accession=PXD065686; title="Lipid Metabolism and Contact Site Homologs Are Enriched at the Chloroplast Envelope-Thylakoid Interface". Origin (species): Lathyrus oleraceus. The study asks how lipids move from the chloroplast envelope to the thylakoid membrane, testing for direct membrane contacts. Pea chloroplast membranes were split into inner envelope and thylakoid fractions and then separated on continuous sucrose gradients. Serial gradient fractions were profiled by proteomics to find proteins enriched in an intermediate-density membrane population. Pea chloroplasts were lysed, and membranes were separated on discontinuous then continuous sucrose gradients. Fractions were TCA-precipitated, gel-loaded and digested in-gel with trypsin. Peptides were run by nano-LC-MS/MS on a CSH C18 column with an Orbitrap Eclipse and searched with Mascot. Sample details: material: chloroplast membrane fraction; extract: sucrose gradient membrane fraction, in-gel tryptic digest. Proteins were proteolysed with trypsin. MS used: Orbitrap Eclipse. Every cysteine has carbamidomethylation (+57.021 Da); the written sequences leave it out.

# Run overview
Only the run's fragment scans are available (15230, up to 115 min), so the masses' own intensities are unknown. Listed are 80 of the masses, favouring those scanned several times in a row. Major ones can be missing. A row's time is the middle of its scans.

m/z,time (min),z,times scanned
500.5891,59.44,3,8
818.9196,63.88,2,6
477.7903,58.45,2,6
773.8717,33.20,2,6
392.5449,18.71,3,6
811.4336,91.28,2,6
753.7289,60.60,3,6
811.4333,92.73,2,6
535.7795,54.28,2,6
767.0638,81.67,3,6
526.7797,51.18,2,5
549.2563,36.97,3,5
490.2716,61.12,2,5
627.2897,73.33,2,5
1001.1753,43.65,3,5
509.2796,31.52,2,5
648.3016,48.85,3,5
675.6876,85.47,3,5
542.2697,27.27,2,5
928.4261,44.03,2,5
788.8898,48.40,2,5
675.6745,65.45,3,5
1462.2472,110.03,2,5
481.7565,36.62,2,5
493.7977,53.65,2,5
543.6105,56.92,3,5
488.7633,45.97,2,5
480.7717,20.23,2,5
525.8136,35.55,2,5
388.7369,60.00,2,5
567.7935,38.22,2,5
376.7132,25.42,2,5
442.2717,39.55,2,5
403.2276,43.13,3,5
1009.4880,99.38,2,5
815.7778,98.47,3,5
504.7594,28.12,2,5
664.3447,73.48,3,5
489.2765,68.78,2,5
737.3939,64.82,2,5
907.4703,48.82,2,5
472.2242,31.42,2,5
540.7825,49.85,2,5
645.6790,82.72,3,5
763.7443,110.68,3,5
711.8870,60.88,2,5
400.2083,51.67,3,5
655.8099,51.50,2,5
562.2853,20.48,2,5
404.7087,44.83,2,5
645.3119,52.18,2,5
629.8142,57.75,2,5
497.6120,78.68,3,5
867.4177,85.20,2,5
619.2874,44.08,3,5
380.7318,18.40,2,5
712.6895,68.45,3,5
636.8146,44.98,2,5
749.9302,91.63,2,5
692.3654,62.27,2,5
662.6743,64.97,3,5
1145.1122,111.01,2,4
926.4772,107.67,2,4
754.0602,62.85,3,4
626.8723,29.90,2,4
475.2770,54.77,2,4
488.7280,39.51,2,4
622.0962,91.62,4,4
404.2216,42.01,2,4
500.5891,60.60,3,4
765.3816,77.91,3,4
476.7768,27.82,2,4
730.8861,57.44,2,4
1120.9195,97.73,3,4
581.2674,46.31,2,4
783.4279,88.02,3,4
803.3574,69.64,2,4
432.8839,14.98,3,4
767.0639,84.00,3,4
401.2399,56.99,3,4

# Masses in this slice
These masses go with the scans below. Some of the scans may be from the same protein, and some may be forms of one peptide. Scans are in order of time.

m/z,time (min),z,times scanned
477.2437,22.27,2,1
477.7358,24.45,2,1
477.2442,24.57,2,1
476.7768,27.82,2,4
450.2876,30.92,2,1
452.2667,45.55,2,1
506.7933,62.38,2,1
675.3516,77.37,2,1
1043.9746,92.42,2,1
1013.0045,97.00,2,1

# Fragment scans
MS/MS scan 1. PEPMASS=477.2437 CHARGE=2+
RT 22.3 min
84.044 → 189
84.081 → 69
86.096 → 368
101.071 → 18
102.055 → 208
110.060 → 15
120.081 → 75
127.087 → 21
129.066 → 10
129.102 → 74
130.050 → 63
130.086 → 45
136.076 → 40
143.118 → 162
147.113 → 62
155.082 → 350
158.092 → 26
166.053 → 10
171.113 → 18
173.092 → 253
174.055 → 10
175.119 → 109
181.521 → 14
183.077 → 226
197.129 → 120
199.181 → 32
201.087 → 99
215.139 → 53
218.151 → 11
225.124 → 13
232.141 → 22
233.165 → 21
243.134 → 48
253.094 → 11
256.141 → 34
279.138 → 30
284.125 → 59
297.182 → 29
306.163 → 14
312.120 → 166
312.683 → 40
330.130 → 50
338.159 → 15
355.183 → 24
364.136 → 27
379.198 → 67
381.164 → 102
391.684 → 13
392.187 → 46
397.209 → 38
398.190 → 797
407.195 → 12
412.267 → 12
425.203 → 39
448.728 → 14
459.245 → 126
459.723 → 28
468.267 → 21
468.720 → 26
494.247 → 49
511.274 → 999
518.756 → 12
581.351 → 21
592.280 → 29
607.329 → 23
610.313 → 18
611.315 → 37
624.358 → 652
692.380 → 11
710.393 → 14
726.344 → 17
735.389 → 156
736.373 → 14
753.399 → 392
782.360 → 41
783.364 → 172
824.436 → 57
Peptide: EAELHAQR [near certain]
From: Heat shock 70 kDa protein, mitochondrial (HSP1, P37900)
Fragment assignments:
84.044  E-H2O immonium
86.096  L/I immonium
101.071  Q immonium
102.055  a1
158.092  y1-NH3
173.092  a2
175.119  y1
183.077  b2-H2O
201.087  b2
215.139  int(EL-CO)
225.124  int(EL-H2O)
243.134  int(EL)
256.141  y4++
312.120  b3-H2O
312.683  y5++
330.130  b3
425.203  b4-H2O
494.247  y4-NH3
511.274  y4
607.329  y5-NH3
624.358  y5
735.389  y6-H2O
736.373  y6-NH3
753.399  y6
824.436  y7

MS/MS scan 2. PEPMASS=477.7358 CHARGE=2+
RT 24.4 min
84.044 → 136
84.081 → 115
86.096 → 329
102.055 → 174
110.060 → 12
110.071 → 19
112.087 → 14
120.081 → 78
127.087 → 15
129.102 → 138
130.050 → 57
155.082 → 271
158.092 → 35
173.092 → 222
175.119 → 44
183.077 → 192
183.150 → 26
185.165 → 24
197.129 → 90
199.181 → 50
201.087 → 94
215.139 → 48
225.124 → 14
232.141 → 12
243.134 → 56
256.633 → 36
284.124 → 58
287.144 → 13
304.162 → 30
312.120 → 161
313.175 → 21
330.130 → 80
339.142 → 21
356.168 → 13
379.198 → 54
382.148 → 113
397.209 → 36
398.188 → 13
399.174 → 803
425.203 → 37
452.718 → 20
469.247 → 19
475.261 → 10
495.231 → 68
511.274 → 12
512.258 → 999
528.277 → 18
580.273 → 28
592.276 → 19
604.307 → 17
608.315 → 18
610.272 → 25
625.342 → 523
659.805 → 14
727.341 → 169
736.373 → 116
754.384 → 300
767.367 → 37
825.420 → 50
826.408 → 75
Relative to scan 1, this peptide measures about 0.98 Da heavier. The peaks in common include that scan's b2, b3 and y1. Shifted by that mass, divided by the ion's charge: that scan's y4 to 512.258, y4++ to 256.633, y5 to 625.342, y5++ to 313.175, y6 to 754.384.
Peptide: EAELHAQ(+0.98)R [near certain]
From: Heat shock 70 kDa protein, mitochondrial (HSP1, P37900)
Fragment assignments:
84.044  E-H2O immonium
86.096  L/I immonium
102.055  a1
110.071  H immonium
112.087  R-NH3 immonium
158.092  y1-NH3
173.092  a2
175.119  y1
183.077  b2-H2O
201.087  b2
215.139  int(EL-CO)
225.124  int(EL-H2O)
243.134  int(EL)
256.633  y4++
304.162  y2
312.120  b3-H2O
313.175  y5++
330.130  b3
425.203  b4-H2O
495.231  y4-NH3
512.258  y4
580.273  b5
608.315  y5-NH3
625.342  y5
736.373  y6-H2O
754.384  y6
825.420  y7

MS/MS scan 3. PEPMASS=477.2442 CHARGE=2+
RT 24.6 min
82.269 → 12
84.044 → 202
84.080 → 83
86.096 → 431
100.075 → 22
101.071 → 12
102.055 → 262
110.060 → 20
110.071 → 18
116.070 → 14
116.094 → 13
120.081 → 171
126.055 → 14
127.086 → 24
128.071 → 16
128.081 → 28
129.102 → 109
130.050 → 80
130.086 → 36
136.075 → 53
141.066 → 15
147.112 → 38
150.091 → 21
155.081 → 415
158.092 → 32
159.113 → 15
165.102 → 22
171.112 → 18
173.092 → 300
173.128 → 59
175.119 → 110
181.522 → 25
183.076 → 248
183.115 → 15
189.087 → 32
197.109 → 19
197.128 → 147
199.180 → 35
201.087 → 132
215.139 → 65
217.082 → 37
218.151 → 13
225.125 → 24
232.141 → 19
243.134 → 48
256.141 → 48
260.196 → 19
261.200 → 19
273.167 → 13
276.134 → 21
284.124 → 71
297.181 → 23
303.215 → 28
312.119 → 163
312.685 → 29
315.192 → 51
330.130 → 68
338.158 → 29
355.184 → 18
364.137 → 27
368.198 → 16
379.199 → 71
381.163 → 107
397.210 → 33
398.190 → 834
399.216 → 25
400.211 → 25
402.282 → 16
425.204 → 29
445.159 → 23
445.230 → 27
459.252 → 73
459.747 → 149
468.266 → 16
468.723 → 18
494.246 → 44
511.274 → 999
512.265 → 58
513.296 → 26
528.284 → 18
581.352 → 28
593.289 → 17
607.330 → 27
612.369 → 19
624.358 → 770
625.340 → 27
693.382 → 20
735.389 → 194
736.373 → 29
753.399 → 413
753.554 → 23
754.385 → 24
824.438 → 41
Same precursor as scan 1, but 2 min later. The peaks in common include scan 1's b3, y1, y4, y4++, y5, y5++, y6 and y7.
Peptide: EAELHAQR [near certain]
From: Heat shock 70 kDa protein, mitochondrial (HSP1, P37900)
Fragment assignments:
84.044  E-H2O immonium
86.096  L/I immonium
101.071  Q immonium
102.055  a1
110.071  H immonium
158.092  y1-NH3
173.092  a2
175.119  y1
183.076  b2-H2O
201.087  b2
215.139  int(EL-CO)
225.125  int(EL-H2O)
243.134  int(EL)
256.141  y4++
312.119  b3-H2O
312.685  y5++
330.130  b3
368.198  y6-H2O++
425.204  b4-H2O
494.246  y4-NH3
511.274  y4
607.330  y5-NH3
624.358  y5
735.389  y6-H2O
736.373  y6-NH3
753.399  y6
824.438  y7

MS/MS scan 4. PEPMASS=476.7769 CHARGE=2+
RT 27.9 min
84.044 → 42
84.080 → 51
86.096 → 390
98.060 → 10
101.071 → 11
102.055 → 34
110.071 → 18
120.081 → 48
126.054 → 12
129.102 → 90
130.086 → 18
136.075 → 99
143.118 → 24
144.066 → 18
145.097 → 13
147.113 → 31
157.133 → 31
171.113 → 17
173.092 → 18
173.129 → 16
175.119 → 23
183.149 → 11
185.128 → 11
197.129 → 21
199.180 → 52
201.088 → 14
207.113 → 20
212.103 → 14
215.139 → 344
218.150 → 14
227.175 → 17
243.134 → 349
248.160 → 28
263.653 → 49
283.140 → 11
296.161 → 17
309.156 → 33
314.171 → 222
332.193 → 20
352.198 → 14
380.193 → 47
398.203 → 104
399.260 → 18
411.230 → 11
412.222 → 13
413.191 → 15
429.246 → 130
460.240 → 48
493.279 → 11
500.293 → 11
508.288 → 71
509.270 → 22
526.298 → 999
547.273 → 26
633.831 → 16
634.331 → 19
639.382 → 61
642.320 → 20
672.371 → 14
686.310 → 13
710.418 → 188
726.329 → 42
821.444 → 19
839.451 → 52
Peptide: LEALPPNAK [near certain]
From: NAD(P)H-quinone oxidoreductase subunit N, chloroplastic (KIW84_054178, A0A9D4WTQ9)
Fragment assignments:
84.044  E-H2O immonium
84.080  K-NH3 immonium
86.096  L/I immonium
102.055  E immonium
129.102  y1-H2O
130.086  y1-NH3
147.113  y1
157.133  int(AL-CO)
173.092  int(EA-CO)
185.128  int(AL)
201.088  int(EA)
212.103  int(PN)
215.139  a2
218.150  y2
243.134  b2
263.653  y5++
283.140  int(PNA)
296.161  b3-H2O
309.156  int(PPN)
314.171  b3
332.193  y3
380.193  int(PPNA)
411.230  y8-H2O++
412.222  y4-NH3
429.246  y4
509.270  y5-NH3
526.298  y5
639.382  y6
710.418  y7
821.444  y8-H2O

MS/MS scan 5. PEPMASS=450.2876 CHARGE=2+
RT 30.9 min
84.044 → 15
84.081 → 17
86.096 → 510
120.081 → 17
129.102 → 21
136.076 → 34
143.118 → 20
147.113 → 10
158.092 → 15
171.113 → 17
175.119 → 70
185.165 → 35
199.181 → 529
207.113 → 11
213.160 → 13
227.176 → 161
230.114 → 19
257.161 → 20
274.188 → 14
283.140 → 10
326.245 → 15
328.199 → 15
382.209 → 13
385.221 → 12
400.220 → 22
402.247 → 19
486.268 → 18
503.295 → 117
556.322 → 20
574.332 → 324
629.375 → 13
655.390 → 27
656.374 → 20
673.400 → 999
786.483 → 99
Peptide: IIVATQVR [near certain]
From: Uncharacterized protein (KIW84_063855, A0A9D4WAY4)
Fragment assignments:
84.044  Q-NH3 immonium
86.096  L/I immonium
143.118  int(VA-CO)
158.092  y1-NH3
171.113  int(VA)
175.119  y1
185.165  int(IV-CO)
199.181  a2
213.160  int(IV)
227.176  b2
230.114  int(TQ)
257.161  y2-NH3
274.188  y2
326.245  b3
328.199  y6-H2O++
385.221  y3-NH3
400.220  int(VATQ)
402.247  y3
486.268  y4-NH3
503.295  y4
556.322  y5-H2O
574.332  y5
655.390  y6-H2O
656.374  y6-NH3
673.400  y6
786.483  y7

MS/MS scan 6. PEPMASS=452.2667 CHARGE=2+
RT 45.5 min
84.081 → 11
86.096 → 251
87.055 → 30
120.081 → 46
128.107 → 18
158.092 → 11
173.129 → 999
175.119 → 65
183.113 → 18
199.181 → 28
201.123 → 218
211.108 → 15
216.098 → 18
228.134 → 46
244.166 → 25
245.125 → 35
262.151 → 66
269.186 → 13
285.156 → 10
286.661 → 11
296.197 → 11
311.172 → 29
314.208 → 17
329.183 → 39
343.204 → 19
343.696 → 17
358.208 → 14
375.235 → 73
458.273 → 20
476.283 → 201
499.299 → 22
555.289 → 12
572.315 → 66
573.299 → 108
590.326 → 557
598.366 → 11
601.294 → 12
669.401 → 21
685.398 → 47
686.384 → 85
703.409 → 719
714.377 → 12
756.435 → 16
Peptide: SLLNTISR [near certain]
From: Uncharacterized protein (KIW84_073813, A0A9D4ZW25)
Fragment assignments:
86.096  L/I immonium
87.055  N immonium
158.092  y1-NH3
173.129  a2
175.119  y1
183.113  b2-H2O
201.123  b2
216.098  int(NT)
228.134  int(LN)
245.125  y2-NH3
262.151  y2
286.661  y5-H2O++
296.197  b3-H2O
311.172  int(LNT-H2O)
314.208  b3
329.183  int(LNT)
343.204  y6-H2O++
343.696  y6-NH3++
358.208  y3-NH3
375.235  y3
458.273  y4-H2O
476.283  y4
572.315  y5-H2O
573.299  y5-NH3
590.326  y5
685.398  y6-H2O
686.384  y6-NH3
703.409  y6

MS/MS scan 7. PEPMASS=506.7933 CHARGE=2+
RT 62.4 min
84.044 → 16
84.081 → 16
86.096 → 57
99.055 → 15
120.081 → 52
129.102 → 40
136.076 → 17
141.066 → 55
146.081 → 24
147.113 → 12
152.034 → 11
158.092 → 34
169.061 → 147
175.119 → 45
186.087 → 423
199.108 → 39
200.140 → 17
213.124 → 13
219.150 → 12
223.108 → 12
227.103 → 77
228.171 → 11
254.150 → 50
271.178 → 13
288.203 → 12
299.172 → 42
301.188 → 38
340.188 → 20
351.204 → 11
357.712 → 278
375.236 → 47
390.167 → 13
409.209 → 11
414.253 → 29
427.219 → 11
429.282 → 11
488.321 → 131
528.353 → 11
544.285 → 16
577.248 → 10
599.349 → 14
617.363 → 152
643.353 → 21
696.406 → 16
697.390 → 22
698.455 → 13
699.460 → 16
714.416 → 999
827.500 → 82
Peptide: ANLPEISLR [near certain]
From: Uncharacterized protein (KIW84_073813, A0A9D4ZW25)
Fragment assignments:
84.044  E-H2O immonium
86.096  L/I immonium
158.092  a2
169.061  b2-NH3
175.119  y1
186.087  b2
199.108  int(PE-CO)
227.103  int(PE)
271.178  a3
288.203  y2
299.172  b3
340.188  int(LPE)
357.712  y6++
375.236  y3
414.253  y7++
427.219  int(PEIS)
488.321  y4
599.349  y5-H2O
617.363  y5
696.406  y6-H2O
697.390  y6-NH3
714.416  y6
827.500  y7
Probably co-isolated: GSPEYWVAVVKPGK (3+, m/z 506.28): y1 147.113, y3 301.188, y4 429.282, y5 528.353, y7 698.455

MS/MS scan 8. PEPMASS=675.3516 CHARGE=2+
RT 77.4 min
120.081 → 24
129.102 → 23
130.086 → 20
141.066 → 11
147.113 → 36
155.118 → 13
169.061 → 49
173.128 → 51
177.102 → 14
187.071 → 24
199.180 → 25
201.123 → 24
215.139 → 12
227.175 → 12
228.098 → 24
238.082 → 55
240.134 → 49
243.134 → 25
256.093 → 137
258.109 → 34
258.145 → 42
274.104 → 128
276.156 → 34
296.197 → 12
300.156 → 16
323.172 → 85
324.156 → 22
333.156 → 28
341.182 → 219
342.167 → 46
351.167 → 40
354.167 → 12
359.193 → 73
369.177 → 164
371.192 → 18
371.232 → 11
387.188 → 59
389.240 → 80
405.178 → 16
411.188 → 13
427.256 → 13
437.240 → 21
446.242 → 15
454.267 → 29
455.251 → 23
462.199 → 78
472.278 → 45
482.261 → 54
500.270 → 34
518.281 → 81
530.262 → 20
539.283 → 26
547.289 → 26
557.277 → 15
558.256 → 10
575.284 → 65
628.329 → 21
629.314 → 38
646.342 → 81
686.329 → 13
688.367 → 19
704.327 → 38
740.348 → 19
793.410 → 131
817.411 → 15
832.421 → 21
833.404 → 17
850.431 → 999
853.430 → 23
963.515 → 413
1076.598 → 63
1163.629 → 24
Peptide: EGSLLGFQELEK [near certain]
From: Uncharacterized protein (KIW84_012798, A0A9D5BIE5)
Fragment assignments:
120.081  F immonium
129.102  y1-H2O
130.086  y1-NH3
147.113  y1
169.061  b2-H2O
173.128  int(SL-CO)
187.071  b2
199.180  int(LL-CO)
201.123  int(SL)
215.139  int(EL-CO)
227.175  int(LL)
243.134  int(EL)
256.093  b3-H2O
258.109  int(QE)
258.145  y2-H2O
274.104  b3
276.156  y2
333.156  int(GFQ)
359.193  a4
369.177  b4-H2O
371.192  int(QEL)
371.232  y3-H2O
387.188  b4
389.240  y3
405.178  int(FQE)
446.242  int(LGFQ)
462.199  int(GFQE)
472.278  a5
482.261  y8++
500.270  b5
518.281  y4
539.283  b6-H2O
628.329  y5-H2O
629.314  y5-NH3
646.342  y5
793.410  y6
832.421  b8
833.404  y7-NH3
850.431  y7
963.515  y8
1076.598  y9
1163.629  y10

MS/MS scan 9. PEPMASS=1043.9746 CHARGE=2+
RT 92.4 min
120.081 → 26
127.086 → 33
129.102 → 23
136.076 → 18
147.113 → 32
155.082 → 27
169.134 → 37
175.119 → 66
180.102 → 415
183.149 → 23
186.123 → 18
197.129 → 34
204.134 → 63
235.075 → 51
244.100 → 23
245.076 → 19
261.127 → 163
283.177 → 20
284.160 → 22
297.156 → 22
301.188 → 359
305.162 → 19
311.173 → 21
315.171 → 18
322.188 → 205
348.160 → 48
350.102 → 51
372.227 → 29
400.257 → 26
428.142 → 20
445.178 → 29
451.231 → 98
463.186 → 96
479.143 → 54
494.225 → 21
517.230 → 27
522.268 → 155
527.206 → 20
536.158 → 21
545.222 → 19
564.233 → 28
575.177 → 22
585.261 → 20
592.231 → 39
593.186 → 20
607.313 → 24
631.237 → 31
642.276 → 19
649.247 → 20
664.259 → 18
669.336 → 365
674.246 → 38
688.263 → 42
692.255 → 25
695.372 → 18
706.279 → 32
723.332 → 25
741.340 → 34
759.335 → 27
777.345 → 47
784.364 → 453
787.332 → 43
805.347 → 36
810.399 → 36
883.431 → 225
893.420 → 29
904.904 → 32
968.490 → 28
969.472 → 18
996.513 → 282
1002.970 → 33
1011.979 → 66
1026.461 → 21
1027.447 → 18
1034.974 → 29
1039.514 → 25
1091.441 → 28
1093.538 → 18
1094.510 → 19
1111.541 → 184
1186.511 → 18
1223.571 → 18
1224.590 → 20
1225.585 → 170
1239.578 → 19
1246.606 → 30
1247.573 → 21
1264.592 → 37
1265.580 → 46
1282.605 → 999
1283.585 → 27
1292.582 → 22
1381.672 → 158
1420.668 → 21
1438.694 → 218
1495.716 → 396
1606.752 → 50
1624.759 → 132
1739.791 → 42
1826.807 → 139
Peptide: IM(+15.99)SDEGGVGNDLVDFAEFR [near certain]
From: Proteasome subunit alpha type-3 (KIW84_011480, A0A9D5BF16)
Fragment assignments:
120.081  F immonium
175.119  y1
197.129  b2-CH4SO
235.075  int(M(+15.99)S)
245.076  int(DE)
261.127  b2
284.160  b3-CH4SO
305.162  y2-NH3
322.188  y2
348.160  b3
350.102  int(M(+15.99)SD)
445.178  b4-H2O
451.231  y3
463.186  b4
479.143  int(M(+15.99)SDE)
522.268  y4
564.233  a5
592.231  b5
631.237  b6-H2O
642.276  b7-CH4SO
649.247  b6
669.336  y5
688.263  b7-H2O
706.279  b7
741.340  b8-CH4SO
777.345  a8
784.364  y6
787.332  b8-H2O
805.347  b8
883.431  y7
904.904  y17-H2O++
996.513  y8
1011.979  precursor-CH4SO++
1034.974  precursor-H2O++
1091.441  b11
1093.538  y9-H2O
1094.510  y9-NH3
1111.541  y9
1186.511  b12-H2O
1225.585  y10
1239.578  b13-CH4SO
1264.592  y11-H2O
1265.580  y11-NH3
1282.605  y11
1381.672  y12
1438.694  y13
1495.716  y14
1606.752  y15-H2O
1624.759  y15
1739.791  y16
1826.807  y17

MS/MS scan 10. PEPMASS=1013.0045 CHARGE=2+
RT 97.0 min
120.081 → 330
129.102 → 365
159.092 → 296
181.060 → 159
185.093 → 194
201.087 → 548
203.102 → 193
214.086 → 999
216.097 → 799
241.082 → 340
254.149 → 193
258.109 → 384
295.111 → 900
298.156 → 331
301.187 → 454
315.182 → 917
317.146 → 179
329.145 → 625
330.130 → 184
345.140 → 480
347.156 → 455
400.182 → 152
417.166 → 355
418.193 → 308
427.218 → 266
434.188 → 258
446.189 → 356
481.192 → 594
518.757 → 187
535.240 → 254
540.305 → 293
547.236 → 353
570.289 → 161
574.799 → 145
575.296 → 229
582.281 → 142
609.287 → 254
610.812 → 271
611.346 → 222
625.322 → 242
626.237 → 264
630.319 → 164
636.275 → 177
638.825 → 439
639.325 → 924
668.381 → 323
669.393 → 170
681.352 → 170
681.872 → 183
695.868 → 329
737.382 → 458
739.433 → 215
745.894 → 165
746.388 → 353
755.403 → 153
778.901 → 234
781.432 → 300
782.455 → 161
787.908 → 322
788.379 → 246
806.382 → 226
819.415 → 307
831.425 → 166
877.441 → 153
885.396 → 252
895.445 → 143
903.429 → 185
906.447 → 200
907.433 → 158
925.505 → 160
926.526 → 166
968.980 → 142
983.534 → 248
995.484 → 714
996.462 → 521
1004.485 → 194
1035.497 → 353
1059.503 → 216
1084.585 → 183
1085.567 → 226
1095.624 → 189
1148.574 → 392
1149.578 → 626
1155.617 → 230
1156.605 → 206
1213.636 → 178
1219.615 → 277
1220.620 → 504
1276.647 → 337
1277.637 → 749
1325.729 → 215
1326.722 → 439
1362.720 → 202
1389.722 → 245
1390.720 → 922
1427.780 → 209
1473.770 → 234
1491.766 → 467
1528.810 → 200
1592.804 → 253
Peptide: FM(+15.99)WKPLSEIAGLTTSQEA [near certain]
From: NAD(P)H-quinone oxidoreductase subunit N, chloroplastic (KIW84_054178, A0A9D4WTQ9)
Fragment assignments:
120.081  F immonium
159.092  W immonium
201.087  y2-H2O
295.111  b2
317.146  int(TSQ)
329.145  y3-H2O
330.130  y3-NH3
345.140  int(SQE)
347.156  y3
417.166  y4-NH3
418.193  int(TTSQ)
427.218  int(PLSE)
434.188  y4
446.189  int(TSQE)
481.192  b3
535.240  y5
540.305  int(PLSEI)
574.799  b9++
609.287  b4
630.319  b11-NH3++
636.275  y6
638.825  b11++
737.382  b13-NH3++
745.894  b13++
787.908  b14-NH3++
788.379  y8-H2O
806.382  y8
819.415  b6
831.425  b15-NH3++
877.441  y9
895.445  b16-NH3++
906.447  b7
1004.485  precursor-NH3++
1035.497  b8
1084.585  b9-CH4SO
1148.574  b9
1155.617  b10-CH4SO
1219.615  b10
1276.647  b11
1325.729  b12-CH4SO
1389.722  b12
1473.770  b13-NH3

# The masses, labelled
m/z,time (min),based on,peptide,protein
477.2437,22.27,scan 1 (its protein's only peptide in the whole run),EAELHAQR,HSP1 (rests on one peptide)
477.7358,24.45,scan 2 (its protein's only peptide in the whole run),EAELHAQ(+0.98)R,HSP1 (rests on one peptide)
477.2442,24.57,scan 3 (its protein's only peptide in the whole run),EAELHAQR,HSP1 (rests on one peptide)
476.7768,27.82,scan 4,LEALPPNAK,"NAD(P)H-quinone oxidoreductase subunit N, chloroplastic (A0A9D4WTQ9)"
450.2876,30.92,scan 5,IIVATQVR,Uncharacterized protein (A0A9D4WAY4)
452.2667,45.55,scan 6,SLLNTISR,Uncharacterized protein (A0A9D4ZW25)
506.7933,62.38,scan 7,ANLPEISLR,Uncharacterized protein (A0A9D4ZW25)
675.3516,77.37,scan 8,EGSLLGFQELEK,Uncharacterized protein (A0A9D5BIE5)
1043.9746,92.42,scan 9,IM(+15.99)SDEGGVGNDLVDFAEFR,Proteasome subunit alpha type-3 (A0A9D5BF16)
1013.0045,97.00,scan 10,FM(+15.99)WKPLSEIAGLTTSQEA,"NAD(P)H-quinone oxidoreductase subunit N, chloroplastic (A0A9D4WTQ9)"

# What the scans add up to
- Scans 4 and 10: 2 peptides of NAD(P)H-quinone oxidoreductase subunit N, chloroplastic (KIW84_054178, A0A9D4WTQ9). These scans cover residues 175-183 and 225-242 of its 242 residues.
- Scans 6 and 7: 2 peptides of Uncharacterized protein (KIW84_073813, A0A9D4ZW25). These scans cover residues 210-218 and 238-245 of its 257 residues.